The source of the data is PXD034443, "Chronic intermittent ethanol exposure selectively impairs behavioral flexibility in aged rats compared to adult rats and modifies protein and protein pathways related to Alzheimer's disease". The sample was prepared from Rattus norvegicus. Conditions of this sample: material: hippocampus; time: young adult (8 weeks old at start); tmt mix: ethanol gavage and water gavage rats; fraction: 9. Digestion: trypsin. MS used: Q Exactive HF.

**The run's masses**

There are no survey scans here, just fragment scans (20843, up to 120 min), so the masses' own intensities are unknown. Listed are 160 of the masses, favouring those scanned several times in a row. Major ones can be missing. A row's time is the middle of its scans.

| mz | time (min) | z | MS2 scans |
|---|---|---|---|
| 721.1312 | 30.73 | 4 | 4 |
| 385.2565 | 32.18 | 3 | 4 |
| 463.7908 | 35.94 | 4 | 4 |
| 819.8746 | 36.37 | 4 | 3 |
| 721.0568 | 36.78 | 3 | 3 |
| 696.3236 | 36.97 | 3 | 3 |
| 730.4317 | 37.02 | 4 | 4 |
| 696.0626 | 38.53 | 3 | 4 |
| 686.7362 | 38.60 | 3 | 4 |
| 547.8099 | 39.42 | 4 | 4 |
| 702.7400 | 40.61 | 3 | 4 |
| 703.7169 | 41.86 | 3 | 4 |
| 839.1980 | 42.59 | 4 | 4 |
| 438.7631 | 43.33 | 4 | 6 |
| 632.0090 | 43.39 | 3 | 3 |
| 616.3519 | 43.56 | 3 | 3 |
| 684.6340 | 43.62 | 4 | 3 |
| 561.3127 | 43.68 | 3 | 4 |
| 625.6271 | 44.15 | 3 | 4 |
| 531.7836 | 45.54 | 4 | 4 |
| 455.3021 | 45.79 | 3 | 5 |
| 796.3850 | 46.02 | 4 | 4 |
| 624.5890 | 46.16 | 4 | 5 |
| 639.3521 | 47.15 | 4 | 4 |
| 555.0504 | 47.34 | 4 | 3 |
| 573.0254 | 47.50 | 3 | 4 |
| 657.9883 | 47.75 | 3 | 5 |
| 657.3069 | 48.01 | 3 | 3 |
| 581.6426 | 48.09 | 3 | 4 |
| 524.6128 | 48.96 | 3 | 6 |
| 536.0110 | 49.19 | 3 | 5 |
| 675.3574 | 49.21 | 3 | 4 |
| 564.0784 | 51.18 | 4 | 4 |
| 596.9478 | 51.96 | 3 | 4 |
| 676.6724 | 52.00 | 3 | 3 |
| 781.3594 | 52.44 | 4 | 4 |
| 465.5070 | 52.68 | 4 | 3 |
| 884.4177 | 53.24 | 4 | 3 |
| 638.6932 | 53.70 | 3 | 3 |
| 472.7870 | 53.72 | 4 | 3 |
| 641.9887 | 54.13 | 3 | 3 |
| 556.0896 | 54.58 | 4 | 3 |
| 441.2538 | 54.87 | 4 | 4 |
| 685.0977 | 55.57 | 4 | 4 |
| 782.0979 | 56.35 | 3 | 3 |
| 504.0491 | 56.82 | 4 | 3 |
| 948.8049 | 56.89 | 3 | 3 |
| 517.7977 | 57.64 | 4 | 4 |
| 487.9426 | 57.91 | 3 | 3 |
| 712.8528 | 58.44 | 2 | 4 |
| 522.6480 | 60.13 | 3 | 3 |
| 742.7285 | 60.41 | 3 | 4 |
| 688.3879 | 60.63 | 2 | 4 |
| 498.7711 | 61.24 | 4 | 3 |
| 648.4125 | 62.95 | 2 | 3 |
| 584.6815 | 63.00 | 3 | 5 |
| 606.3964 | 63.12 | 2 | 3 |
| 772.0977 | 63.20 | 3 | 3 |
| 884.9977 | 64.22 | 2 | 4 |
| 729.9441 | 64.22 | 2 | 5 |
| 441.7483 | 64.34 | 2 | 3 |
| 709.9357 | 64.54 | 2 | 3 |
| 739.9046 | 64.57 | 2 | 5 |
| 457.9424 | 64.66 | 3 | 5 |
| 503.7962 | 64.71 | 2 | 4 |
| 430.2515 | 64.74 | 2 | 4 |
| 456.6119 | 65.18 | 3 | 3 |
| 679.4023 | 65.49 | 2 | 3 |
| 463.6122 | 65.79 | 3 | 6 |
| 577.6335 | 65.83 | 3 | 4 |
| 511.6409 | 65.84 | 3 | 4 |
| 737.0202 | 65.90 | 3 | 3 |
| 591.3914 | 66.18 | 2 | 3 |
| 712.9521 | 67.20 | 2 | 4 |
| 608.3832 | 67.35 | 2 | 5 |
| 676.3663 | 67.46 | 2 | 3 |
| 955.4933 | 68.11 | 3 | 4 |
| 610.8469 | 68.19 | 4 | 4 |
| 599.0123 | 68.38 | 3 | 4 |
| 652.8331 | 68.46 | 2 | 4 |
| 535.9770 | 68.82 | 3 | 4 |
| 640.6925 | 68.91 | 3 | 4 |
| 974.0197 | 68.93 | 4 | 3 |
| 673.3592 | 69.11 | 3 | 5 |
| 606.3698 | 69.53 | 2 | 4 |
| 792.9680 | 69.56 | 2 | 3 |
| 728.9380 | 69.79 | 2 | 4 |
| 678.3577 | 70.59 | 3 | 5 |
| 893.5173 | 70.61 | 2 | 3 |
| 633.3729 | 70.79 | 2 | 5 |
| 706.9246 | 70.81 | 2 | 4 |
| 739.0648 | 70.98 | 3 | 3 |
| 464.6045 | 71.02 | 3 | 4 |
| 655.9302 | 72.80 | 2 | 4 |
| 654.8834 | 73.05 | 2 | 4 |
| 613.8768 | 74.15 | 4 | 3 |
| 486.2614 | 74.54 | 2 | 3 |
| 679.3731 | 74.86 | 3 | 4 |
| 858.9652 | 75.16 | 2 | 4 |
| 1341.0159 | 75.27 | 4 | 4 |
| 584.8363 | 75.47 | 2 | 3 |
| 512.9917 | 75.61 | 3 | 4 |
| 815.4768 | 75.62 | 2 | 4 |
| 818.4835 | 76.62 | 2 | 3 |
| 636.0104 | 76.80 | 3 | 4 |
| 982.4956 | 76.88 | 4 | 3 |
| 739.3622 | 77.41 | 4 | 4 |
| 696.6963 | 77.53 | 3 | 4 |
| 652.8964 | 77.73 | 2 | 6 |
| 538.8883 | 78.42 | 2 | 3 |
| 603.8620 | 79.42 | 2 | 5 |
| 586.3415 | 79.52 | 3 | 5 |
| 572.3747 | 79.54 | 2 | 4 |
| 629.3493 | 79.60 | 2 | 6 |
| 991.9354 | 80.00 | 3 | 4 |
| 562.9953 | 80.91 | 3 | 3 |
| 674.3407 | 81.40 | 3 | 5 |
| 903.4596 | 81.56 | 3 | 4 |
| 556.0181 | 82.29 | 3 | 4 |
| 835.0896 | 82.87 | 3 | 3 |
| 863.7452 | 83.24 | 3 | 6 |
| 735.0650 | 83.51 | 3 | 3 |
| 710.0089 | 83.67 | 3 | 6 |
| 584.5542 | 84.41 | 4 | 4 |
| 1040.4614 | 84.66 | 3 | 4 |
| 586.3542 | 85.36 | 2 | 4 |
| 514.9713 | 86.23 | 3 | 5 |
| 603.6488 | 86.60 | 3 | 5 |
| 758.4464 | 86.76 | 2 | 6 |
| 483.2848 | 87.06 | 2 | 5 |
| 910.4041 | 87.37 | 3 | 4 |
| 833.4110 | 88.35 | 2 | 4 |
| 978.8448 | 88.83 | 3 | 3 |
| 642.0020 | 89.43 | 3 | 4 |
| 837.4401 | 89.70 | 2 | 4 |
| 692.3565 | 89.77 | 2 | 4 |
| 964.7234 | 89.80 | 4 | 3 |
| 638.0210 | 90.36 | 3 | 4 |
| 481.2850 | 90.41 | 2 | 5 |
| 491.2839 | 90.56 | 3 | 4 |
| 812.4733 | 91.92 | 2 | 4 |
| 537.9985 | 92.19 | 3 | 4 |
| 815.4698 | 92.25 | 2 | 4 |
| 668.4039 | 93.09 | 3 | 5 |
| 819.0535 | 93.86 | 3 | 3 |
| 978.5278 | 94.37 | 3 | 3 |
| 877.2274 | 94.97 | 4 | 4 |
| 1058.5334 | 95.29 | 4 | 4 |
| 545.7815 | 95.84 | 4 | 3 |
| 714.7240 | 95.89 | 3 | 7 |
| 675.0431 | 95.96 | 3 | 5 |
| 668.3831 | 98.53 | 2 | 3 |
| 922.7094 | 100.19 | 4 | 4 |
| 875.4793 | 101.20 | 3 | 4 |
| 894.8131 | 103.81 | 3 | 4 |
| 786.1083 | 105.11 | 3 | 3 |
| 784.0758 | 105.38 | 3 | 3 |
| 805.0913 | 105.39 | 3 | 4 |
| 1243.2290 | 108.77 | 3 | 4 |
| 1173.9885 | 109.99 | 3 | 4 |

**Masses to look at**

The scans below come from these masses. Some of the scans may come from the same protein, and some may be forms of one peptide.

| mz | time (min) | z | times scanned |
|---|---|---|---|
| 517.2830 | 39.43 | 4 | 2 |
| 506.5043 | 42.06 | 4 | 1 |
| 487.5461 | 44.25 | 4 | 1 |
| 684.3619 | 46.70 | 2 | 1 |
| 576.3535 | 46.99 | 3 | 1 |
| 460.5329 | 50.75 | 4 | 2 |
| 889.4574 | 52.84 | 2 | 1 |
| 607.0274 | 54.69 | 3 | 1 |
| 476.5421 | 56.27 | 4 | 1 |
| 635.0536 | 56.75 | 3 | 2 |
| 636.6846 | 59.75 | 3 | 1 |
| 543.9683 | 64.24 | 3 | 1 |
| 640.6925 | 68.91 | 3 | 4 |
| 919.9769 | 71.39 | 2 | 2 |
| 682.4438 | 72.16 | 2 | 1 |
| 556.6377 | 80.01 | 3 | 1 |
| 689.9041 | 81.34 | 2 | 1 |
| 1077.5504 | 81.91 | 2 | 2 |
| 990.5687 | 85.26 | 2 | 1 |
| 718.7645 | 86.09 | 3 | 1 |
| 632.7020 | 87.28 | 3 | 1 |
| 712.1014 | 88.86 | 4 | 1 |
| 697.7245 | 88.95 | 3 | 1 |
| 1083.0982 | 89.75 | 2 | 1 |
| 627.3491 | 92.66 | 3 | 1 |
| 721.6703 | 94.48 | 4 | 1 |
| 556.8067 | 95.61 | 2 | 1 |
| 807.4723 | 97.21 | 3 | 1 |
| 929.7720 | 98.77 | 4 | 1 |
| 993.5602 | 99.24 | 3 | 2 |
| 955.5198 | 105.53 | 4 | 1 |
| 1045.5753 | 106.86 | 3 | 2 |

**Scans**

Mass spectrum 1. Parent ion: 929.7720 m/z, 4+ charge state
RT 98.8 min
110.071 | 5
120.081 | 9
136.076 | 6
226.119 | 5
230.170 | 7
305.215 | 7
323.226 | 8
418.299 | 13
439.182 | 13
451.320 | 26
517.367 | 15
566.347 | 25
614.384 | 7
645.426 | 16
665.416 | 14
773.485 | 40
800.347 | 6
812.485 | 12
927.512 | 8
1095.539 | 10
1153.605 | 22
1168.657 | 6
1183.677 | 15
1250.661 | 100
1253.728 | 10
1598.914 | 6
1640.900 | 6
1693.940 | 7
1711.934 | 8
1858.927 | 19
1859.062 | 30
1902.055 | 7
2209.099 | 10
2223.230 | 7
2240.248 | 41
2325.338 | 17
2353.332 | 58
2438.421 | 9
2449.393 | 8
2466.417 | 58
Peptide: [+304.2071]-LVQQPQNASTFINRPALGILPPEN[+0.9840]FVDK[+304.2071] (99%)
From: 4-aminobutyrate aminotransferase, mitochondrial (Abat, P50554)
Peaks accounted for: y(1) 451.320, y(2) 566.347, y(3) 665.416, y(4) 812.485, y(5) 927.512, y(7) 1153.605, y(8) 1250.661, b(1) 418.299, b(2) 517.367, b(3) 645.426, b(4) 773.485, b(8) 1183.677, b(14) 1902.055, b(18) 2240.248, b(19) 2353.332, b(20) 2466.417, y(27)-H2O²⁺ 1640.900, b(18)-NH3 2223.230, b(19)-NH3²⁺ 1168.657, b(20)-NH3 2449.393, a(19) 2325.338, a(20) 2438.421, int QP 226.119, int PPEN[+0.9840] 439.182, imm(F) 120.081, intact tag 305.215

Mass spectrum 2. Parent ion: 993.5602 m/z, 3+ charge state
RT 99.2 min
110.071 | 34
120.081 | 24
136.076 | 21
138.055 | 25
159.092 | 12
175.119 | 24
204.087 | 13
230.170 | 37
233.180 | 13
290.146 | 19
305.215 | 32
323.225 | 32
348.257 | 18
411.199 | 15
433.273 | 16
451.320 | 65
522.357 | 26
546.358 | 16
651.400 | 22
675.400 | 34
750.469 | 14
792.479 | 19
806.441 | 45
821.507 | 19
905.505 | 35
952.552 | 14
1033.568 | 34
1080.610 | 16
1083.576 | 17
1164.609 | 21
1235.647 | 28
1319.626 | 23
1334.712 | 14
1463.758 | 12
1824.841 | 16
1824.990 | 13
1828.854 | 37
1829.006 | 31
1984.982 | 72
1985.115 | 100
Peptide: [+304.2071]-LSSSLISGTLPDAVNQQLEAAQK[+304.2071] (60%)
From: Dystonin (Dst, A0A8I5ZQD4), if the peptide is right
Peaks accounted for: y(1) 451.320, y(14) 1829.006, b(5) 792.479, intact tag 305.215

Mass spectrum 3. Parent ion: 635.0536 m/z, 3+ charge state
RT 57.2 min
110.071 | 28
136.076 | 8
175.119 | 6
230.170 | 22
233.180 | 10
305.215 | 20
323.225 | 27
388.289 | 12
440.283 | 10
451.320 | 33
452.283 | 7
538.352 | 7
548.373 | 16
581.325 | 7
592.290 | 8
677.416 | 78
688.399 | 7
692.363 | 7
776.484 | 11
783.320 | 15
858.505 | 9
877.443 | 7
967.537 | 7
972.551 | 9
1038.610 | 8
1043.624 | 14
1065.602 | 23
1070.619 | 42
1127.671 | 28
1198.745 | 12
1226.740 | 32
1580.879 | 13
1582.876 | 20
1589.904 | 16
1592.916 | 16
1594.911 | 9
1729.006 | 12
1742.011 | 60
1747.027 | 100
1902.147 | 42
Peptide: [+304.2071]-FENK[+304.2071]VPEK[+304.2071] (99%)
From: Cytochrome c oxidase subunit 7A2, mitochondrial (Cox7a2, P35171)
Peaks accounted for: y(1) 451.320, y(3) 677.416, y(4) 776.484, b(1) 452.283, b(2) 581.325, b(4) 1127.671, b(5) 1226.740, a(5) 1198.745, intact tag 305.215

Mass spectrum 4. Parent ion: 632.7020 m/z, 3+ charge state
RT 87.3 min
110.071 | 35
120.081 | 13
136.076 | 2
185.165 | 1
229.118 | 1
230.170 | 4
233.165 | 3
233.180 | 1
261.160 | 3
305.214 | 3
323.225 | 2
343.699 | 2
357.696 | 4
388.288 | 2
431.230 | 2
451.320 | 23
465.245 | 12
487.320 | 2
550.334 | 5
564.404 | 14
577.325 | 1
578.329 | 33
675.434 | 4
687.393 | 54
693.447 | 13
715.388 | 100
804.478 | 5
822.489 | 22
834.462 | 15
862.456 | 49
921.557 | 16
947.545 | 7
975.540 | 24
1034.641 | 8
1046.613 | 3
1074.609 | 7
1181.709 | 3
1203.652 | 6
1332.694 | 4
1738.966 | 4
Peptide: [+304.2071]-C[+57.0215]LHFLVEELK[+304.2071] (99%)
From: Mitofusin-1 (Mfn1, Q8R4Z9)
Peaks accounted for: y(1) 451.320, y(2) 564.404, y(3) 693.447, y(4) 822.489, y(5) 921.557, y(6) 1034.641, y(7) 1181.709, b(1) 465.245, b(2) 578.329, b(3) 715.388, b(4) 862.456, b(5) 975.540, b(6) 1074.609, b(7) 1203.652, b(8) 1332.694, y(3)-H2O 675.434, y(4)-H2O 804.478, a(2) 550.334, a(3) 687.393, a(4) 834.462, a(5) 947.545, a(6) 1046.613, int VE 229.118, int FL-CO 233.165, int FL 261.160, imm(H) 110.071, imm(F) 120.081, intact tag 305.214

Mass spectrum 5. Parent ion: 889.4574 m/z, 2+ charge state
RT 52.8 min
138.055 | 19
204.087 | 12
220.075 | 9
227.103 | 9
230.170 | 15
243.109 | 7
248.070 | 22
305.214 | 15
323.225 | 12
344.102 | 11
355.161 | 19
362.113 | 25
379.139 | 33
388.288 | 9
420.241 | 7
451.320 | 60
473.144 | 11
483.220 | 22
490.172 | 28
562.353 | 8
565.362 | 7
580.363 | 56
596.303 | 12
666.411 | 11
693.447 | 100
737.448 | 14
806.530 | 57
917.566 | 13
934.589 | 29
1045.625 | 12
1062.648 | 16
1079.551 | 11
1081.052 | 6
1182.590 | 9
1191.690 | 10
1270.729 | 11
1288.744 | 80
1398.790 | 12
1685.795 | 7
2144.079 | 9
Peptide: C[+57.0215]SNQPEQQILEK[+304.2071] (99%)
From: Tubulin-specific chaperone E (Tbce, Q5FVQ9)
Peaks accounted for: y(1) 451.320, y(2) 580.363, y(3) 693.447, y(4) 806.530, y(5) 934.589, y(6) 1062.648, y(7) 1191.690, y(8) 1288.744, b(2) 248.070, b(3) 362.113, b(4) 490.172, y(2)-H2O 562.353, y(5)-NH3 917.566, y(6)-NH3 1045.625, y(8)-H2O 1270.729, y(9)-H2O 1398.790, b(3)-H2O 344.102, b(4)-NH3 473.144, a(2) 220.075, int PE 227.103, int NQ 243.109, int QPE 355.161, int QPEQ 483.220, int PEQQI 596.303, intact tag 305.214

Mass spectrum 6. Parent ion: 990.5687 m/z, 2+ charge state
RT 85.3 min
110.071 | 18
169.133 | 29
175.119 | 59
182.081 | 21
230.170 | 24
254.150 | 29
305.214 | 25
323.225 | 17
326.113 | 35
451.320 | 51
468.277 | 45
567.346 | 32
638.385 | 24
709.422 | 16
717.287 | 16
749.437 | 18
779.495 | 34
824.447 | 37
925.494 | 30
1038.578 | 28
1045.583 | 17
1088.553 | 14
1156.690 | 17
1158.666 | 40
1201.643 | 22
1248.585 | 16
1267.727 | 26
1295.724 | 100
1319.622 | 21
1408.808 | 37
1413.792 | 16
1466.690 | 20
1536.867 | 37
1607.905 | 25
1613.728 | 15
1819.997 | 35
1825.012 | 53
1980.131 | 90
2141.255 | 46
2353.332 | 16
Peptide: [+304.2071]-YVAADTLYSQIK[+304.2071] (99%)
From: Dystonin (Dst, A0A8I5ZQD4)
Peaks accounted for: y(1) 451.320, y(4) 779.495, y(7) 1156.690, y(10) 1413.792, b(1) 468.277, b(2) 567.346, b(3) 638.385, b(4) 709.422, b(5) 824.447, b(6) 925.494, b(7) 1038.578, b(8) 1201.643, parent 1980.131, intact tag 305.214

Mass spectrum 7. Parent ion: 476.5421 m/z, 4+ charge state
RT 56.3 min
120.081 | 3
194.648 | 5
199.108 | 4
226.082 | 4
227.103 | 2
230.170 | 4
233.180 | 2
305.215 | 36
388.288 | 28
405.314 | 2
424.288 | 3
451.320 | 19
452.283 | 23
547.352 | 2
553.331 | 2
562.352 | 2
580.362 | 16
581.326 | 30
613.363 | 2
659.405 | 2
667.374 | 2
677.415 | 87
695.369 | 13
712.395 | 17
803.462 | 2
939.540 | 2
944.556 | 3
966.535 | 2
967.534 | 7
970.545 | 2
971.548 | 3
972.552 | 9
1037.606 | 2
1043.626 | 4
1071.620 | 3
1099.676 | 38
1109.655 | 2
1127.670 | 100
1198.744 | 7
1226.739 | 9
The same neutral mass as scan 3, in a different charge state. The peaks in common include scan 3's b(1), b(2), b(4), b(5), y(1) and y(3).
Peptide: [+304.2071]-FENK[+304.2071]VPEK[+304.2071] (99%)
From: Cytochrome c oxidase subunit 7A2, mitochondrial (Cox7a2, P35171)
Peaks accounted for: y(1) 451.320, y(2) 580.362, y(3) 677.415, b(1) 452.283, b(2) 581.326, b(3) 695.369, b(4) 1127.670, b(5) 1226.739, y(2)-H2O 562.352, y(3)-H2O 659.405, b(4)-H2O 1109.655, a(1) 424.288, a(2) 553.331, a(3) 667.374, a(4) 1099.676, a(5) 1198.744, int PE-CO 199.108, int PE 227.103, int NK[+304.2071] 547.352, imm(F) 120.081, intact tag 305.215

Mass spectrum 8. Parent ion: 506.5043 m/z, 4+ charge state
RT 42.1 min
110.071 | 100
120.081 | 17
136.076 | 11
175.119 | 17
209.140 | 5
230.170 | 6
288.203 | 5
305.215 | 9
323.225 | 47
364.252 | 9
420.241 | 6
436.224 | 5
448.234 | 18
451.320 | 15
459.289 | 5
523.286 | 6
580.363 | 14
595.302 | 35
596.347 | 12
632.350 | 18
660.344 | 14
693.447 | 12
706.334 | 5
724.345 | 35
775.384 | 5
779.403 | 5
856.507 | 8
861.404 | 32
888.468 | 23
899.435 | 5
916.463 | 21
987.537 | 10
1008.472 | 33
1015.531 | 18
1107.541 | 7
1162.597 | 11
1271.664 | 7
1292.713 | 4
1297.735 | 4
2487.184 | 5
Peptide: [+304.2071]-LSC[+57.0215]NHVFHEFC[+57.0215]IR (99%)
From: Ring finger protein 121 (Rnf121, A0A8I6AJW1)
Peaks accounted for: y(1) 175.119, y(2) 288.203, y(3) 448.234, y(4) 595.302, y(5) 724.345, y(6) 861.404, y(7) 1008.472, y(8) 1107.541, b(4) 779.403, b(5) 916.463, b(6) 1015.531, b(7) 1162.597, y(5)-H2O 706.334, b(5)-NH3 899.435, a(5) 888.468, a(6) 987.537, imm(H) 110.071, imm(F) 120.081, intact tag 305.215

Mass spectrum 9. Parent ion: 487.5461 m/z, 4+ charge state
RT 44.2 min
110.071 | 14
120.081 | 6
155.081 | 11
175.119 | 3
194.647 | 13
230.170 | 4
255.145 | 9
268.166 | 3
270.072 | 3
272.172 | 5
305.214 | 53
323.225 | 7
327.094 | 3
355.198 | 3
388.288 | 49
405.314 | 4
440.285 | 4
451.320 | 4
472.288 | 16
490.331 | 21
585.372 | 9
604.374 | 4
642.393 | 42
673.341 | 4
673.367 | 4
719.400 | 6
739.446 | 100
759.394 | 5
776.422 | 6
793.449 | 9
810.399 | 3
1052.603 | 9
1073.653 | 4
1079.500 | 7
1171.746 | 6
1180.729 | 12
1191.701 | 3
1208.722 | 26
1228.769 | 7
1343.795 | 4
Peptide: K[+304.2071]GNDGK[+304.2071]PGLSLPR (95%) / [+304.2071]-KGNDGK[+304.2071]PGLSLPR (5%)
From: Cortactin-binding protein 2 (Cttnbp2, Q2IBD4)
Peaks accounted for under the best match: y(1) 175.119, y(2) 272.172, y(4) 472.288, y(5) 585.372, y(6) 642.393, y(7) 739.446, y(8) 1171.746, y(9) 1228.769, y(10) 1343.795, b(2) 490.331, b(3) 604.374, b(4) 719.400, b(5) 776.422, b(6) 1208.722, y(2)-NH3 255.145, b(5)-NH3 759.394, b(6)-NH3 1191.701, a(1) 405.314, a(6) 1180.729, int PG 155.081, int PGL 268.166, int PGLS 355.198, intact tag 305.214

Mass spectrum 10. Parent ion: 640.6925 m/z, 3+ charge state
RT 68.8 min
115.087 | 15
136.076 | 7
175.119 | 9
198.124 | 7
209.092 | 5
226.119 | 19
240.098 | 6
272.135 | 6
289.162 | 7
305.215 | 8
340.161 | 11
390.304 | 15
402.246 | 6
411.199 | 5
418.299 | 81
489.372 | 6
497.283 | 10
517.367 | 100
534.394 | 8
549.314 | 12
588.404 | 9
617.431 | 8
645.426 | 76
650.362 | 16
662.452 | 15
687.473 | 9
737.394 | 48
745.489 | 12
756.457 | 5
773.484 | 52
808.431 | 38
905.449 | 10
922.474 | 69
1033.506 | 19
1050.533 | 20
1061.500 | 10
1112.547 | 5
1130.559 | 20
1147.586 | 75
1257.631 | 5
Relative to scan 1, this peptide measures about 1796.00 Da lighter. Recurring here: scan 1's b(1), b(2), b(3) and b(4).
Peptide: [+304.2071]-LVQQPQNASTFINR (99%)
From: 4-aminobutyrate aminotransferase, mitochondrial (Abat, P50554)
Peaks accounted for: y(1) 175.119, y(2) 289.162, y(3) 402.246, y(4) 549.314, y(5) 650.362, y(6) 737.394, y(7) 808.431, y(8) 922.474, y(9) 1050.533, y(10) 1147.586, b(1) 418.299, b(2) 517.367, b(3) 645.426, b(4) 773.484, y(2)-NH3 272.135, y(8)-NH3 905.449, y(9)-NH3 1033.506, y(10)-NH3 1130.559, y(11)-H2O 1257.631, b(4)-NH3 756.457, a(1) 390.304, a(2) 489.372, a(3) 617.431, a(4) 745.489, int QP-CO 198.124, int QP 226.119, int PQN 340.161, int PQNA 411.199, intact tag 305.215

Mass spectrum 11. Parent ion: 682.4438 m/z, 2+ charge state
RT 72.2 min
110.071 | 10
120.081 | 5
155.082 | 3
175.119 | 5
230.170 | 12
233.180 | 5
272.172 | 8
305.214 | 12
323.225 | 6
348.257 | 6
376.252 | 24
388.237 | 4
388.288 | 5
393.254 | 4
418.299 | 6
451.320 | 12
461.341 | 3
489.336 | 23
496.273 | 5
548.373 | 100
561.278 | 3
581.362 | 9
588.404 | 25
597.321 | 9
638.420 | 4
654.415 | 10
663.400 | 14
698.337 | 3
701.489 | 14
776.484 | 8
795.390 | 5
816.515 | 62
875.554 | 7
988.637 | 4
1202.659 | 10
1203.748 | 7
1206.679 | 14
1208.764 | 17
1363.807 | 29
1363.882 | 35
Peptide: [+304.2071]-AIVIDPK[+304.2071] (99%)
From: Cell division cycle protein 27 homolog (Cdc27, Q4V8A2)
Peaks accounted for: y(1) 451.320, y(2) 548.373, y(3) 663.400, y(4) 776.484, y(5) 875.554, y(6) 988.637, b(1) 376.252, b(2) 489.336, b(3) 588.404, b(4) 701.489, b(5) 816.515, a(1) 348.257, a(2) 461.341, parent 1363.882, intact tag 305.214

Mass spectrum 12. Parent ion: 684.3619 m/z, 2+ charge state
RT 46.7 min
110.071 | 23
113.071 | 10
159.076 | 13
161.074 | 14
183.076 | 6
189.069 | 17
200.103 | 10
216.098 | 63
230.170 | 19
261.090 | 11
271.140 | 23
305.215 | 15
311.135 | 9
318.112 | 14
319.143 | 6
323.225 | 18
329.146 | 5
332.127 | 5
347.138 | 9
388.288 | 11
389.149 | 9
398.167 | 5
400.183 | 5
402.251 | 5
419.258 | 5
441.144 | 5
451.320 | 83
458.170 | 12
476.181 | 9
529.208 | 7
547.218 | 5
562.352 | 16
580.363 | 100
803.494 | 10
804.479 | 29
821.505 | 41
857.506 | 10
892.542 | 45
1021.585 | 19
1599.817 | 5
Peptide: SAGMEAQLEK[+304.2071] (99%)
From: Cortactin-binding protein 2 (Cttnbp2, Q2IBD4)
Peaks accounted for: y(1) 451.320, y(2) 580.363, y(4) 821.505, y(5) 892.542, y(6) 1021.585, b(2) 159.076, b(3) 216.098, b(4) 347.138, b(5) 476.181, b(6) 547.218, y(2)-H2O 562.352, y(4)-H2O 803.494, y(4)-NH3 804.479, b(5)-H2O 458.170, b(6)-H2O 529.208, a(4) 319.143, int GM-CO 161.074, int GM 189.069, int AQ 200.103, int ME 261.090, int EAQ-H2O 311.135, int GME 318.112, int EAQ 329.146, int MEA 332.127, int AGME 389.149, intact tag 305.215

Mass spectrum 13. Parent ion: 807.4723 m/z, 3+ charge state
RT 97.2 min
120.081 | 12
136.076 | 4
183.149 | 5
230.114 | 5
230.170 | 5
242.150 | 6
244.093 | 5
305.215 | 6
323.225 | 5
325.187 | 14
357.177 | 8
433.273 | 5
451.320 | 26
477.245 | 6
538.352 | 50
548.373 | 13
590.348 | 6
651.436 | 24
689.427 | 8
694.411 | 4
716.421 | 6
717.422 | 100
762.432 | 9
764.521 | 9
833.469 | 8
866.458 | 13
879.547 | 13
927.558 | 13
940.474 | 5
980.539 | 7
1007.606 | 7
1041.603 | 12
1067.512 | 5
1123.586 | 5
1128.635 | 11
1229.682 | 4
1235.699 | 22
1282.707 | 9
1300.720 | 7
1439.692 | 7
Peptide: [+304.2071]-QGQVPLNSTALQDLISK[+304.2071] (99%)
From: Dystonin (Dst, A0A8I5ZQD4)
Peaks accounted for: y(1) 451.320, y(2) 538.352, y(3) 651.436, y(4) 764.521, y(5) 879.547, y(6) 1007.606, b(1) 433.273, b(4) 717.422, b(6) 927.558, b(7) 1041.603, b(8) 1128.635, b(9) 1229.682, b(10) 1300.720, b(10)-H2O 1282.707, a(4) 689.427, int LQ 242.150, int QD 244.093, int QVP 325.187, int LQD 357.177, intact tag 305.215

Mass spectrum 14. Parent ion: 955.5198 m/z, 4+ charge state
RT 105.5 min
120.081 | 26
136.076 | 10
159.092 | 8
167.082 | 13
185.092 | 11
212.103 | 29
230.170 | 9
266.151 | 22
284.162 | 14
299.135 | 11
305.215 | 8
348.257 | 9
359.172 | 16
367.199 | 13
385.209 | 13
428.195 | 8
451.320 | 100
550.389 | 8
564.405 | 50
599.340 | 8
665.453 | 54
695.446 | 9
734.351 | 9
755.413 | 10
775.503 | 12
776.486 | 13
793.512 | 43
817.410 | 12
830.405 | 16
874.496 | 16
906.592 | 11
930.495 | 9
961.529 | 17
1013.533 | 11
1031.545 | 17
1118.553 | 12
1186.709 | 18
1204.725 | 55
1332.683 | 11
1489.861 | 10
Peptide: LTPSVTPAYTPGFPSVVAPNFSVGVEPNSLQTLK[+304.2071] (90%)
From: Dystonin (Dst, A0A8I5ZQD4)
Peaks accounted for: y(1) 451.320, y(2) 564.405, y(3) 665.453, y(4) 793.512, y(5) 906.592, y(8) 1204.725, y(11) 1489.861, b(6) 599.340, b(9) 930.495, b(10) 1031.545, b(13) 1332.683, y(4)-H2O 775.503, y(4)-NH3 776.486, y(8)-H2O 1186.709, b(10)-H2O 1013.533, int PS-H2O 167.082, int PS 185.092, int PN 212.103, int PSV-H2O 266.151, int PSV 284.162, int PNS 299.135, int PNF 359.172, int TPSV 385.209, imm(F) 120.081, imm(Y) 136.076, intact tag 305.215

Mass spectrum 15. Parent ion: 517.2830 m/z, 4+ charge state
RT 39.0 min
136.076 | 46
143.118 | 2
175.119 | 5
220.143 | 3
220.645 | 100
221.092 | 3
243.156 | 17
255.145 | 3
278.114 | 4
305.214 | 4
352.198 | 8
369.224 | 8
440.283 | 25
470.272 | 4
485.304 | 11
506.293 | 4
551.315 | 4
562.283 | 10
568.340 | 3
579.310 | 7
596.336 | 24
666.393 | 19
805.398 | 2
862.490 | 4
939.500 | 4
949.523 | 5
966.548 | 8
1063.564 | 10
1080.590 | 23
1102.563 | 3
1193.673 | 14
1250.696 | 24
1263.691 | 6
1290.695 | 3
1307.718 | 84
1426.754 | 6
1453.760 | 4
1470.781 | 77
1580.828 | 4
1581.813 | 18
Peptide: [+304.2071]-YQYGGLNSGRPVTPPR (99%)
From: Serine/threonine-protein phosphatase PP1-beta catalytic subunit (Ppp1cb, P62142)
Peaks accounted for: y(1) 175.119, y(3) 369.224, y(4) 470.272, y(6) 666.393, y(9) 966.548, y(10) 1080.590, y(11) 1193.673, y(12) 1250.696, y(13) 1307.718, y(14) 1470.781, b(2) 596.336, y(2)-NH3 255.145, y(3)-NH3 352.198, y(8)-NH3 862.490, y(9)-NH3 949.523, y(10)-NH3 1063.564, y(13)-NH3 1290.695, y(14)-NH3 1453.760, y(15)-H2O 1580.828, y(15)-NH3 1581.813, b(2)-NH3 579.310, a(1) 440.283, a(2) 568.340, int YG 221.092, int YGG 278.114, imm(Y) 136.076, intact tag 305.214

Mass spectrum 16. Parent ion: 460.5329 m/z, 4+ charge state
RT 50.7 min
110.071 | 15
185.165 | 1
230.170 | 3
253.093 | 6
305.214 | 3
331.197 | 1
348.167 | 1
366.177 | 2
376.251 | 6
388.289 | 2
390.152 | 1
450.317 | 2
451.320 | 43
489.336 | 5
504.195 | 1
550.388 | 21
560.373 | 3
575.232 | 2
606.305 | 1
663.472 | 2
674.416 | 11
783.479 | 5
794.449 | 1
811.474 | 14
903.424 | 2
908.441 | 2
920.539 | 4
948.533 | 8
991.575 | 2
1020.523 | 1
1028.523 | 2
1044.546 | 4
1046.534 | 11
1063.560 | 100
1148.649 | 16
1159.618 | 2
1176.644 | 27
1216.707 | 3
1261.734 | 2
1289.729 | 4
Peptide: [+304.2071]-ALANHHDLLVK[+304.2071] (99%)
From: Armadillo repeat containing, X-linked 2 (Armcx2, A0A8I5ZLU9)
Peaks accounted for: y(1) 451.320, y(2) 550.388, y(3) 663.472, b(1) 376.251, b(2) 489.336, b(3) 560.373, b(4) 674.416, b(5) 811.474, b(6) 948.533, b(7) 1063.560, b(8) 1176.644, b(9) 1289.729, y(8)-H2O 1261.734, b(5)-NH3 794.449, b(7)-NH3 1046.534, b(8)-NH3 1159.618, a(5) 783.479, a(6) 920.539, a(8) 1148.649, int HD 253.093, int HDL 366.177, int HHD 390.152, int NHHD 504.195, imm(H) 110.071, intact tag 305.214

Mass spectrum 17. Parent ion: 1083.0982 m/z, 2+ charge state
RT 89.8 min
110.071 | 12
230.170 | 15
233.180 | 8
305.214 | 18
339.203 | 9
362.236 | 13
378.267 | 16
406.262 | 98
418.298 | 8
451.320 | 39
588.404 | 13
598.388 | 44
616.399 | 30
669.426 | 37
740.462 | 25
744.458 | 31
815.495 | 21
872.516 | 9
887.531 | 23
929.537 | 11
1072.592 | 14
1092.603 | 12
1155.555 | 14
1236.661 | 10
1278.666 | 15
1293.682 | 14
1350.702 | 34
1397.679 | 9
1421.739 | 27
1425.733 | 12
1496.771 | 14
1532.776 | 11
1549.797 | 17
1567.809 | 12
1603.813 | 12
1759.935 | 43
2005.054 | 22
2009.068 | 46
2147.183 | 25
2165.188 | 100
Peptide: [+304.2071]-TPIQAGGYGEFAAFK[+304.2071] (99%)
From: non-specific serine/threonine protein kinase (Braf, A0ABK0LDY4)
Peaks accounted for: y(1) 451.320, y(2) 598.388, y(3) 669.426, y(4) 740.462, y(5) 887.531, y(8) 1236.661, y(9) 1293.682, y(10) 1350.702, y(11) 1421.739, y(12) 1549.797, y(14) 1759.935, b(1) 406.262, b(3) 616.399, b(4) 744.458, b(5) 815.495, b(6) 872.516, b(7) 929.537, b(8) 1092.603, b(10) 1278.666, b(11) 1425.733, b(12) 1496.771, b(13) 1567.809, y(12)-NH3 1532.776, a(1) 378.267, a(3) 588.404, parent 2165.188, int PIQ 339.203, intact tag 305.214

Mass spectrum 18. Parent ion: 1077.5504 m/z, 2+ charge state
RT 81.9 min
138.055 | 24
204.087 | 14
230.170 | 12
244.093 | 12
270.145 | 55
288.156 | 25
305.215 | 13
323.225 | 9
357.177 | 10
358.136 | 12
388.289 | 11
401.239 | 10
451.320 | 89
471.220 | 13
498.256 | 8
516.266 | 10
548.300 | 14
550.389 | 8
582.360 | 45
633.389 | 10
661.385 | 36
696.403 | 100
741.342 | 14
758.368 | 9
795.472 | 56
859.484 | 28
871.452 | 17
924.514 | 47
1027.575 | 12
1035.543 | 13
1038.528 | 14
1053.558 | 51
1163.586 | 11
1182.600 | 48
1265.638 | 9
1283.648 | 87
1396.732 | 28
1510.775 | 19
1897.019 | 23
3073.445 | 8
Peptide: SSLLDQNLTEEEVNMK[+304.2071] (99%)
From: Dystonin (Dst, A0A8I5ZQD4)
Peaks accounted for: y(1) 451.320, y(2) 582.360, y(3) 696.403, y(4) 795.472, y(5) 924.514, y(6) 1053.558, y(7) 1182.600, y(8) 1283.648, y(9) 1396.732, y(10) 1510.775, b(3) 288.156, b(4) 401.239, b(5) 516.266, b(7) 758.368, b(8) 871.452, y(6)-H2O 1035.543, y(8)-H2O 1265.638, b(3)-H2O 270.145, b(5)-H2O 498.256, b(7)-NH3 741.342, int DQ 244.093, int LDQ 357.177, int DQN 358.136, int LDQN 471.220, intact tag 305.215

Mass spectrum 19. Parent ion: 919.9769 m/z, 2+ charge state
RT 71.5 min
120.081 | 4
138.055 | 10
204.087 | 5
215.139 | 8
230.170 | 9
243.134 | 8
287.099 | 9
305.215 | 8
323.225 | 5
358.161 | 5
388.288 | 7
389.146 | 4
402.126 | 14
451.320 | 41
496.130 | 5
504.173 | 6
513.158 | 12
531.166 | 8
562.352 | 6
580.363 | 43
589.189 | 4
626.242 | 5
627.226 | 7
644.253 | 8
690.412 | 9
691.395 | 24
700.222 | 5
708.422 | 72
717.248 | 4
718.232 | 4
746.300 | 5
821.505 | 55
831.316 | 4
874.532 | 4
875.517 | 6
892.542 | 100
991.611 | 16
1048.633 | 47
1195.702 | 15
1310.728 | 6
Peptide: IEDGNDFGVAIQEK[+304.2071] (99%)
From: Proteasome activator complex subunit 2 (Psme2, Q63798)
Peaks accounted for: y(1) 451.320, y(2) 580.363, y(3) 708.422, y(4) 821.505, y(5) 892.542, y(6) 991.611, y(7) 1048.633, y(8) 1195.702, y(9) 1310.728, b(2) 243.134, b(3) 358.161, b(6) 644.253, y(2)-H2O 562.352, y(3)-H2O 690.412, y(3)-NH3 691.395, y(5)-H2O 874.532, y(5)-NH3 875.517, b(6)-H2O 626.242, b(6)-NH3 627.226, b(8)-NH3 831.316, a(2) 215.139, int DGN 287.099, int DGND 402.126, imm(F) 120.081, intact tag 305.215

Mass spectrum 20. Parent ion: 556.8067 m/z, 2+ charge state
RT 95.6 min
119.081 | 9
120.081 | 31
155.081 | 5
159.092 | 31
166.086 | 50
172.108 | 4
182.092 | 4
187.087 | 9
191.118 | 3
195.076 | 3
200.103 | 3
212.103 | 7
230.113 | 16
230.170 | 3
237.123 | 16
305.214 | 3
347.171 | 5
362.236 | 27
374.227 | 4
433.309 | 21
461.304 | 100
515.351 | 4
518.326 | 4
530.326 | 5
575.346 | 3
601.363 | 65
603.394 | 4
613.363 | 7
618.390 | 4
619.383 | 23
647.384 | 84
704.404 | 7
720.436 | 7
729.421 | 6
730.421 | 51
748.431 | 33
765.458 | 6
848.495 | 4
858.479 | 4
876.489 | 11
Peptide: [+304.2071]-GVWTQAF (99%)
From: Aquaporin-4 (Aqp4, P47863)
Peaks accounted for: y(1) 166.086, y(2) 237.123, b(1) 362.236, b(2) 461.304, b(3) 647.384, b(4) 748.431, b(5) 876.489, y(3)-H2O 347.171, b(4)-H2O 730.421, b(5)-H2O 858.479, a(2) 433.309, a(3) 619.383, a(4) 720.436, a(5) 848.495, int QA-CO 172.108, int QA 200.103, int TQ-H2O 212.103, int TQ 230.113, imm(F) 120.081, imm(W) 159.092, intact tag 305.214

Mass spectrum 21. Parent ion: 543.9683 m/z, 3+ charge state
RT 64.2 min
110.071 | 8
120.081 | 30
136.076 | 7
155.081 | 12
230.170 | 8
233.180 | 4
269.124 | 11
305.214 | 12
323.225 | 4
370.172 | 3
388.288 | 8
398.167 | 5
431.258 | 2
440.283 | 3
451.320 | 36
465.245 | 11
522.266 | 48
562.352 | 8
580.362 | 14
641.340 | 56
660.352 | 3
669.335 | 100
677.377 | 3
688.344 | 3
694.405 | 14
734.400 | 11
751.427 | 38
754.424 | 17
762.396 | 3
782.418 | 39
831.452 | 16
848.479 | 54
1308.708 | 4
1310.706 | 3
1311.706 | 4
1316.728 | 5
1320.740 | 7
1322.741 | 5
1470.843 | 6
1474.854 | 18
Peptide: [+304.2071]-C[+57.0215]GFLPGNEK[+304.2071] (99%)
From: Proteasome activator complex subunit 2 (Psme2, Q63798)
Peaks accounted for: y(1) 451.320, y(2) 580.362, y(3) 694.405, y(4) 751.427, y(5) 848.479, b(1) 465.245, b(2) 522.266, b(3) 669.335, b(4) 782.418, y(2)-H2O 562.352, y(3)-NH3 677.377, y(4)-NH3 734.400, y(5)-NH3 831.452, a(3) 641.340, a(4) 754.424, int PG 155.081, int PGN 269.124, int PGNE 398.167, imm(F) 120.081, intact tag 305.214

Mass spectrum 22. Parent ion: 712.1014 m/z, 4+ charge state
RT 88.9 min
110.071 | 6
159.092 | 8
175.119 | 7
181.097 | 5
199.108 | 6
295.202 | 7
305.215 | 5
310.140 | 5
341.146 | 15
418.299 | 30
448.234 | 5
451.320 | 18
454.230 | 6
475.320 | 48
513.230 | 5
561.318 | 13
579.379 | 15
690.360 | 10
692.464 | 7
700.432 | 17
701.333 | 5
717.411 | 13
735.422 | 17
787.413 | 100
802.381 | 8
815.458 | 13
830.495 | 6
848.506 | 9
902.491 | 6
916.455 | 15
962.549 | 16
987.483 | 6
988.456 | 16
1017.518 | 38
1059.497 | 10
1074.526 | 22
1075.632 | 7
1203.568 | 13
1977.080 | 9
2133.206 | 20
Peptide: [+304.2071]-LGPQDSDPTEANLESAEPELC[+57.0215]IR (99%)
From: Inverted formin 2 (Inf2, A0ABK0LVR6)
Peaks accounted for: y(1) 175.119, y(3) 448.234, y(4) 561.318, y(5) 690.360, y(6) 787.413, y(7) 916.455, y(9) 1074.526, y(10) 1203.568, b(1) 418.299, b(2) 475.320, b(4) 700.432, b(5) 815.458, b(6) 902.491, b(7) 1017.518, int PT-H2O 181.097, int PT 199.108, int PQD 341.146, int PTEAN 513.230, intact tag 305.215

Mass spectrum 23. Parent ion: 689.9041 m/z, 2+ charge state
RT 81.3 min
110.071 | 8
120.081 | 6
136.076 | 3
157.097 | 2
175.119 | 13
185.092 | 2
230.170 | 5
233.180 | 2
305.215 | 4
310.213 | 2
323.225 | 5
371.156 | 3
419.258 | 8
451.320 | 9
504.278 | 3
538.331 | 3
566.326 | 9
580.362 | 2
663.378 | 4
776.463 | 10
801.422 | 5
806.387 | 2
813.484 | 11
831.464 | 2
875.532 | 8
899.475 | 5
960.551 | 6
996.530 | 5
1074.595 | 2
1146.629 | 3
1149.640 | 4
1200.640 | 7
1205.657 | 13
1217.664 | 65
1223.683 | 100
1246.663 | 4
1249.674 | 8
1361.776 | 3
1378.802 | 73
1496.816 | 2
Peptide: [+304.2071]-NFPLVISER (99%)
From: G protein-coupled receptor kinase (rCG_21634, A6J244)
Peaks accounted for: y(1) 175.119, y(4) 504.278, y(7) 813.484, y(8) 960.551, b(1) 419.258, b(2) 566.326, b(3) 663.378, b(4) 776.463, b(5) 875.532, a(2) 538.331, parent 1378.802, imm(F) 120.081, intact tag 305.215

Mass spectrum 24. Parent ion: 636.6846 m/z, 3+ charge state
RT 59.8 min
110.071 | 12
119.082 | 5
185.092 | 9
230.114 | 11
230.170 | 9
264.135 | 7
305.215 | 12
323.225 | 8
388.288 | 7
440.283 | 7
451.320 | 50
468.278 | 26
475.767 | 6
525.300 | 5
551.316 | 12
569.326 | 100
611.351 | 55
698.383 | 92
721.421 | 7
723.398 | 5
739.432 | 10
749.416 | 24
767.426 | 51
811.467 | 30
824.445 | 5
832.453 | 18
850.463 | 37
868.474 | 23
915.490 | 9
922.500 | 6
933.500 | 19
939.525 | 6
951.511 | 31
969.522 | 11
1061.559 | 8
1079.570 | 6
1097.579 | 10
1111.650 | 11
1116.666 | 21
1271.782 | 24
Peptide: [+304.2071]-YTPTTTQLSC[+57.0215]K[+304.2071] (99%)
From: Netrin receptor UNC5D (Unc5d, F1LW30)
Peaks accounted for: y(1) 451.320, y(2) 611.351, y(3) 698.383, y(4) 811.467, y(5) 939.525, b(1) 468.278, b(2) 569.326, b(4) 767.426, b(5) 868.474, b(6) 969.522, b(7) 1097.579, y(5)-NH3 922.500, b(2)-H2O 551.316, b(4)-H2O 749.416, b(5)-H2O 850.463, b(6)-H2O 951.511, b(7)-H2O 1079.570, a(1) 440.283, a(4) 739.432, int TQ 230.114, intact tag 305.215

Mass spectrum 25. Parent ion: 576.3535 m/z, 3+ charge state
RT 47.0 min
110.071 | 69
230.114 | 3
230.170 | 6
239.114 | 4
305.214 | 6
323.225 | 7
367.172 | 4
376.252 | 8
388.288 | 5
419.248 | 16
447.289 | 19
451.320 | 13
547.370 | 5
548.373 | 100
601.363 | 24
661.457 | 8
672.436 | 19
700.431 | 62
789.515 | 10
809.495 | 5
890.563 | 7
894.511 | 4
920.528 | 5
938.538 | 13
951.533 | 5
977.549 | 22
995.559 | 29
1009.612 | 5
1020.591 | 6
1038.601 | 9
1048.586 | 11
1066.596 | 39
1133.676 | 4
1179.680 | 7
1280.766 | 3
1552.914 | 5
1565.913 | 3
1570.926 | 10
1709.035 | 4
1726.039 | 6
Peptide: [+304.2071]-AAPGVHTGAIPK[+304.2071] (99%)
From: Armadillo repeat containing, X-linked 2 (Armcx2, A0A8I5ZLU9)
Peaks accounted for: y(1) 451.320, y(2) 548.373, y(3) 661.457, y(5) 789.515, y(6) 890.563, y(10) 1280.766, b(1) 376.252, b(2) 447.289, b(4) 601.363, b(5) 700.431, b(6)²⁺ 419.248, b(7) 938.538, b(8) 995.559, b(9) 1066.596, b(10) 1179.680, y(7)-H2O 1009.612, b(7)-H2O 920.528, b(8)-H2O 977.549, b(9)-H2O 1048.586, a(5) 672.436, a(9) 1038.601, int TGA 230.114, int HT 239.114, int HTGA 367.172, imm(H) 110.071, intact tag 305.214

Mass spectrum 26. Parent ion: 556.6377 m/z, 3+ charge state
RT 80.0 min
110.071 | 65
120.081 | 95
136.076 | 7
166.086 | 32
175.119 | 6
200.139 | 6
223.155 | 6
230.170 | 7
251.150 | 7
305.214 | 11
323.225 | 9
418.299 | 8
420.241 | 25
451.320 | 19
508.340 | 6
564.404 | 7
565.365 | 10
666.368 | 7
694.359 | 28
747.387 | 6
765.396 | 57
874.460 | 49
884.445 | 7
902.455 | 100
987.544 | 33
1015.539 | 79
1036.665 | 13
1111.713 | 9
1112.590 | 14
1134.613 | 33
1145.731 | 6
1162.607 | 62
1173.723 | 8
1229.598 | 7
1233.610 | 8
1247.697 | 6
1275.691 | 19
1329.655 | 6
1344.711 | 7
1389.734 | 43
Peptide: [+304.2071]-DHHAHLFLNIF (99%)
From: 4-aminobutyrate aminotransferase, mitochondrial (Abat, P50554)
Peaks accounted for: y(1) 166.086, b(1) 420.241, b(3) 694.359, b(4) 765.396, b(5) 902.455, b(6) 1015.539, b(7) 1162.607, b(8) 1275.691, b(9) 1389.734, b(4)-H2O 747.387, b(5)-H2O 884.445, a(3) 666.368, a(5) 874.460, a(6) 987.544, a(7) 1134.613, a(8) 1247.697, int HL-CO 223.155, int HL 251.150, imm(H) 110.071, imm(F) 120.081, intact tag 305.214

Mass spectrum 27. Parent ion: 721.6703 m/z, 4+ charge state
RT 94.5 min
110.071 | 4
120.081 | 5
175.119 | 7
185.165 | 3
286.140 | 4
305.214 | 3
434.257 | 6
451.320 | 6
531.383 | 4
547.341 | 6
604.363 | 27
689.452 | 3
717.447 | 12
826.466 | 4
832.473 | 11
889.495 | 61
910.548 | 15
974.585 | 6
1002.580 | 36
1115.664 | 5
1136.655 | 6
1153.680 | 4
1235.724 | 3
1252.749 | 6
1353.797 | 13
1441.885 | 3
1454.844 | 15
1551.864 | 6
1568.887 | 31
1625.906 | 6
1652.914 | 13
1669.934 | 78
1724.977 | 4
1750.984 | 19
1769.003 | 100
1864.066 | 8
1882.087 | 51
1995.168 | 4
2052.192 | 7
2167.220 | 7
Peptide: [+304.2071]-ELGIDGLIVTNTTVSRPVGLQGALR (99%)
From: Dihydroorotate dehydrogenase (quinone), mitochondrial (Dhodh, Q63707)
Peaks accounted for: y(1) 175.119, y(9) 910.548, y(11) 1153.680, y(12) 1252.749, y(13) 1353.797, y(14) 1454.844, y(15) 1568.887, y(16) 1669.934, y(17) 1769.003, y(18) 1882.087, y(19) 1995.168, y(20) 2052.192, y(21) 2167.220, b(1) 434.257, b(2) 547.341, b(3) 604.363, b(4) 717.447, b(5) 832.473, b(6) 889.495, b(7) 1002.580, b(8) 1115.664, y(11)-NH3 1136.655, y(12)-NH3 1235.724, y(15)-NH3 1551.864, y(16)-NH3 1652.914, y(16)-H2O²⁺ 826.466, y(17)-H2O 1750.984, y(18)-H2O 1864.066, a(4) 689.452, a(7) 974.585, int GID 286.140, intact tag 305.214

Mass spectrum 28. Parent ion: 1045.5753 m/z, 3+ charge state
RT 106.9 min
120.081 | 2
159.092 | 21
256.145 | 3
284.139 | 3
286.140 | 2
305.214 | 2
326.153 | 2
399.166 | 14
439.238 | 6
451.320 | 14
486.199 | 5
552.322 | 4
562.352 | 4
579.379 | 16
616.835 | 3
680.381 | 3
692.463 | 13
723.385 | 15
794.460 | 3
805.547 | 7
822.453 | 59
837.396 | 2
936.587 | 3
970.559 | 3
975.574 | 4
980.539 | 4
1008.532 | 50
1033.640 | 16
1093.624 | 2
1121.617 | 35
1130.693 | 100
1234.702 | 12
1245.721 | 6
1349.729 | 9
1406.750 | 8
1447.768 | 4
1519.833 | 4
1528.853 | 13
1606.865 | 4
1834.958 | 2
Peptide: [+304.2071]-TTSEVWLIDGLSPWDPPMLIQK[+304.2071] (99%)
From: Prolyl endopeptidase-like (Prepl, Q5HZA6)
Peaks accounted for: y(1) 451.320, y(2) 579.379, y(3) 692.463, y(4) 805.547, y(5) 936.587, y(6) 1033.640, y(7) 1130.693, y(8) 1245.721, y(10) 1528.853, b(4) 723.385, b(5) 822.453, b(6) 1008.532, b(7) 1121.617, b(8) 1234.702, b(9) 1349.729, b(10) 1406.750, b(11) 1519.833, b(12) 1606.865, y(2)-NH3 562.352, a(5) 794.460, a(6) 980.539, a(7) 1093.624, int PW-CO 256.145, int PW 284.139, int IDG 286.140, int PPM 326.153, int PWD 399.166, int PPML 439.238, int SPWD 486.199, int PPMLI 552.322, int PPMLIQ 680.381, imm(W) 159.092, intact tag 305.214

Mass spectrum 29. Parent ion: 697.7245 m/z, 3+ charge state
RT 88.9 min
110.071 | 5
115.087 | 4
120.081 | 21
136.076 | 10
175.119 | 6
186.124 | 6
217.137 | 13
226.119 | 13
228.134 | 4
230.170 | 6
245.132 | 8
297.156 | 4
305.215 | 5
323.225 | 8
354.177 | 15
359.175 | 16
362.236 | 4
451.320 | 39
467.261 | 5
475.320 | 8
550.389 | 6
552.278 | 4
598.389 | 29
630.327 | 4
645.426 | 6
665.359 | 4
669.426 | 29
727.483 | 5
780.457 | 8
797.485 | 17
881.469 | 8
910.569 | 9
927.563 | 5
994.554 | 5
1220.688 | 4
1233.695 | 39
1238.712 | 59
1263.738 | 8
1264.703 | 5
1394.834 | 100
Peptide: MLNVTAPTPQQLQAFK[+304.2071] (99%)
From: non-specific serine/threonine protein kinase (Braf, A0ABK0LDY4)
Peaks accounted for: y(1) 451.320, y(2) 598.389, y(3) 669.426, y(4) 797.485, y(5) 910.569, y(8) 1263.738, b(2) 245.132, b(3) 359.175, b(6) 630.327, y(4)-NH3 780.457, a(2) 217.137, int PQQ 354.177, int PQQL 467.261, int PTPQQ 552.278, int PTPQQL 665.359, imm(F) 120.081, intact tag 305.215

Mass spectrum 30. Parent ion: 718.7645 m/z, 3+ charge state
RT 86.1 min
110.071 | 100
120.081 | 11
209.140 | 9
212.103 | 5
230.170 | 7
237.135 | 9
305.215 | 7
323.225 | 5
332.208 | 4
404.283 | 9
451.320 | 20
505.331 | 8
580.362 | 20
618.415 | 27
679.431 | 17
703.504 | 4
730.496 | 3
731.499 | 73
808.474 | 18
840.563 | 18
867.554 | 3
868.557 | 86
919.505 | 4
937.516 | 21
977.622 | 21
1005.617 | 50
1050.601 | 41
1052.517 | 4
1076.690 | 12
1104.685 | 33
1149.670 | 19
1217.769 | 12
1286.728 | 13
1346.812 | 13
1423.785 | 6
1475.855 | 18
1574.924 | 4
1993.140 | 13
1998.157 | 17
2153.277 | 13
Peptide: [+304.2071]-VTLLHHVLEEVEK[+304.2071] (99%)
From: Inverted formin 2 (Inf2, A0ABK0LVR6)
Peaks accounted for: y(1) 451.320, y(2) 580.362, y(3) 679.431, y(4) 808.474, y(5) 937.516, y(6) 1050.601, y(7) 1149.670, y(8) 1286.728, y(9) 1423.785, b(1) 404.283, b(2) 505.331, b(3) 618.415, b(4) 731.499, b(5) 868.557, b(6) 1005.617, b(7) 1104.685, b(8) 1217.769, b(9) 1346.812, b(10) 1475.855, b(11) 1574.924, y(5)-H2O 919.505, a(4) 703.504, a(5) 840.563, a(6) 977.622, a(7) 1076.690, int HV-CO 209.140, int HV 237.135, imm(H) 110.071, intact tag 305.215

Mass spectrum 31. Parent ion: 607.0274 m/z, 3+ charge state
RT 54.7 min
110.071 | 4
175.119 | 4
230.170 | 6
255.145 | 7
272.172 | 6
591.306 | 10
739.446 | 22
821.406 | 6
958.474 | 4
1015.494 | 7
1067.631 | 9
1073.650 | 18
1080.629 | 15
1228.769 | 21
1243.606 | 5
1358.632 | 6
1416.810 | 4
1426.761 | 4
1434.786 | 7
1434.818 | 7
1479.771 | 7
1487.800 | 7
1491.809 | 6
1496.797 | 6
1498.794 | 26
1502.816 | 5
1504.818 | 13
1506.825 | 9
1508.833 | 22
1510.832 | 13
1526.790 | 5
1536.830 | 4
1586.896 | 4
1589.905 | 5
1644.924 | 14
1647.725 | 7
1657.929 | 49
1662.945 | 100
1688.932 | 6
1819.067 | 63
Compared with scan 9, the neutral mass is about 128.09 Da lighter. Shared peaks include scan 9's y(1), y(2), y(7) and y(9). Moved by the same mass: scan 9's b(4) to 591.306 (b(3) here), b(6) to 1080.629 (b(5) here).
Peptide: [+304.2071]-GNDGK[+304.2071]PGLSLPR (90%)
From: Cortactin-binding protein 2 (Cttnbp2, Q2IBD4)
Peaks accounted for: y(1) 175.119, y(2) 272.172, y(7) 739.446, y(9) 1228.769, b(3) 591.306, b(5) 1080.629, b(9) 1434.818, y(2)-NH3 255.145, b(9)-H2O 1416.810, parent 1819.067

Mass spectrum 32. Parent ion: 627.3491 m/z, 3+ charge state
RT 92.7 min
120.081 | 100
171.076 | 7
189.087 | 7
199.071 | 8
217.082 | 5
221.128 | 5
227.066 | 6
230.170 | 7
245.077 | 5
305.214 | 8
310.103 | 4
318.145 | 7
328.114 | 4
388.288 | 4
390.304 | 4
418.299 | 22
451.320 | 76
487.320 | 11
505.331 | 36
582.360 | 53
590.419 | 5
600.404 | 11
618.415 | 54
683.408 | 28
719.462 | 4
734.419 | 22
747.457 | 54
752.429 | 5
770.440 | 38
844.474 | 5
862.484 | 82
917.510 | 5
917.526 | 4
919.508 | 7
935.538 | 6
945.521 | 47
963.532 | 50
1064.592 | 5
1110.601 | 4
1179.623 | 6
Peptide: [+304.2071]-LSLEDTFSTMK[+304.2071] (99%)
From: Inverted formin 2 (Inf2, A0ABK0LVR6)
Peaks accounted for: y(1) 451.320, y(2) 582.360, y(3) 683.408, y(4) 770.440, y(5) 917.510, b(1) 418.299, b(2) 505.331, b(3) 618.415, b(4) 747.457, b(5) 862.484, b(6) 963.532, b(7) 1110.601, y(4)-H2O 752.429, b(2)-H2O 487.320, b(3)-H2O 600.404, b(5)-H2O 844.474, b(6)-H2O 945.521, b(8)-H2O 1179.623, a(1) 390.304, a(3) 590.419, a(4) 719.462, a(6) 935.538, int ST-H2O 171.076, int ST 189.087, int DT-H2O 199.071, int DT 217.082, int ED-H2O 227.066, int ED 245.077, imm(F) 120.081, intact tag 305.214

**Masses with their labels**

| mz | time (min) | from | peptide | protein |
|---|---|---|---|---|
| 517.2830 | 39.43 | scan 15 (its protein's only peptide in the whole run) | [+304.2071]-YQYGGLNSGRPVTPPR | Ppp1cb (rests on one peptide) |
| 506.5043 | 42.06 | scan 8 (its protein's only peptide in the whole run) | [+304.2071]-LSC[+57.0215]NHVFHEFC[+57.0215]IR | Rnf121 (rests on one peptide) |
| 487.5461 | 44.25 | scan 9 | K[+304.2071]GNDGK[+304.2071]PGLSLPR (site uncertain) | Cttnbp2 |
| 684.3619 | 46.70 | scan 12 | SAGMEAQLEK[+304.2071] | Cttnbp2 |
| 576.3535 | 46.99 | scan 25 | [+304.2071]-AAPGVHTGAIPK[+304.2071] | Armcx2 |
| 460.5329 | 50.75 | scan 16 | [+304.2071]-ALANHHDLLVK[+304.2071] | Armcx2 |
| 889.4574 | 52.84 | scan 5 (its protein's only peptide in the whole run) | C[+57.0215]SNQPEQQILEK[+304.2071] | Tbce (rests on one peptide) |
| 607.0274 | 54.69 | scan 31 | [+304.2071]-GNDGK[+304.2071]PGLSLPR | Cttnbp2 |
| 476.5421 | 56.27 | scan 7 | [+304.2071]-FENK[+304.2071]VPEK[+304.2071] | Cox7a2 |
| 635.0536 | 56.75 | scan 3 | [+304.2071]-FENK[+304.2071]VPEK[+304.2071] | Cox7a2 |
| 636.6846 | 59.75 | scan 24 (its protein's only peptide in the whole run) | [+304.2071]-YTPTTTQLSC[+57.0215]K[+304.2071] | Unc5d (rests on one peptide) |
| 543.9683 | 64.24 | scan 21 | [+304.2071]-C[+57.0215]GFLPGNEK[+304.2071] | Psme2 |
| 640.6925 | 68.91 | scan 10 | [+304.2071]-LVQQPQNASTFINR | Abat |
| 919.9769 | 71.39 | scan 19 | IEDGNDFGVAIQEK[+304.2071] | Psme2 |
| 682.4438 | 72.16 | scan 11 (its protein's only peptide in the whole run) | [+304.2071]-AIVIDPK[+304.2071] | Cdc27 (rests on one peptide) |
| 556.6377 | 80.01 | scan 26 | [+304.2071]-DHHAHLFLNIF | Abat |
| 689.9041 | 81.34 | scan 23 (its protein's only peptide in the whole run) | [+304.2071]-NFPLVISER | G protein-coupled receptor kinase (A6J244) (rests on one peptide) |
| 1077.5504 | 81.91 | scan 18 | SSLLDQNLTEEEVNMK[+304.2071] | Dst |
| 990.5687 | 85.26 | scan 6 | [+304.2071]-YVAADTLYSQIK[+304.2071] | Dst |
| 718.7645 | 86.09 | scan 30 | [+304.2071]-VTLLHHVLEEVEK[+304.2071] | Inf2 |
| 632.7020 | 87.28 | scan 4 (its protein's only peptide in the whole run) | [+304.2071]-C[+57.0215]LHFLVEELK[+304.2071] | Mfn1 (rests on one peptide) |
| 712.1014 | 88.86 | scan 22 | [+304.2071]-LGPQDSDPTEANLESAEPELC[+57.0215]IR | Inf2 |
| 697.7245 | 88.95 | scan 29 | MLNVTAPTPQQLQAFK[+304.2071] | Braf |
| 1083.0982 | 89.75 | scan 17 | [+304.2071]-TPIQAGGYGEFAAFK[+304.2071] | Braf |
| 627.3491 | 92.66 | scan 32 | [+304.2071]-LSLEDTFSTMK[+304.2071] | Inf2 |
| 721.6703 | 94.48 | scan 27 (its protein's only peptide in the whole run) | [+304.2071]-ELGIDGLIVTNTTVSRPVGLQGALR | Dhodh (rests on one peptide) |
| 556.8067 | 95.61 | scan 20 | [+304.2071]-GVWTQAF | Aqp4 |
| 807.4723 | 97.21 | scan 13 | [+304.2071]-QGQVPLNSTALQDLISK[+304.2071] | Dst |
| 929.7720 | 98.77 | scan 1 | [+304.2071]-LVQQPQNASTFINRPALGILPPEN[+0.9840]FVDK[+304.2071] | Abat |
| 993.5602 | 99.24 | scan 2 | [+304.2071]-LSSSLISGTLPDAVNQQLEAAQK[+304.2071] (uncertain) | Dst, if the peptide is right |
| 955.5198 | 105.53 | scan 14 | LTPSVTPAYTPGFPSVVAPNFSVGVEPNSLQTLK[+304.2071] | Dst |
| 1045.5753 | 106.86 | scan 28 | [+304.2071]-TTSEVWLIDGLSPWDPPMLIQK[+304.2071] | Prepl |

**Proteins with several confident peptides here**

- Scans 1, 10 and 26: 3 peptides of 4-aminobutyrate aminotransferase, mitochondrial (Abat, P50554). These scans cover residues 115-142 and 482-492 of its 500 residues.
- Scans 6, 13, 14 and 18: 4 peptides of Dystonin (Dst, A0A8I5ZQD4). These scans cover residues 725-758, 769-784, 4276-4292 and 6112-6123 of its 7701 residues. Scan 2 may belong here too.
- Scans 9, 12 and 31: 3 peptides of Cortactin-binding protein 2 (Cttnbp2, Q2IBD4). These scans cover residues 219-228 and 270-282 of its 1649 residues.
- Scans 16 and 25: 2 peptides of Armadillo repeat containing, X-linked 2 (Armcx2, A0A8I5ZLU9). These scans cover residues 397-408 and 750-760 of its 770 residues.
- Scans 17 and 29: 2 peptides of non-specific serine/threonine protein kinase (Braf, A0ABK0LDY4). These scans cover residues 554-569 and 823-837 of its 837 residues.
- Scans 19 and 21: 2 peptides of Proteasome activator complex subunit 2 (Psme2, Q63798). These scans cover residues 90-98 and 131-144 of its 238 residues.
- Scans 22, 30 and 32: 3 peptides of Inverted formin 2 (Inf2, A0ABK0LVR6). These scans cover residues 43-65, 845-857 and 951-961 of its 1286 residues.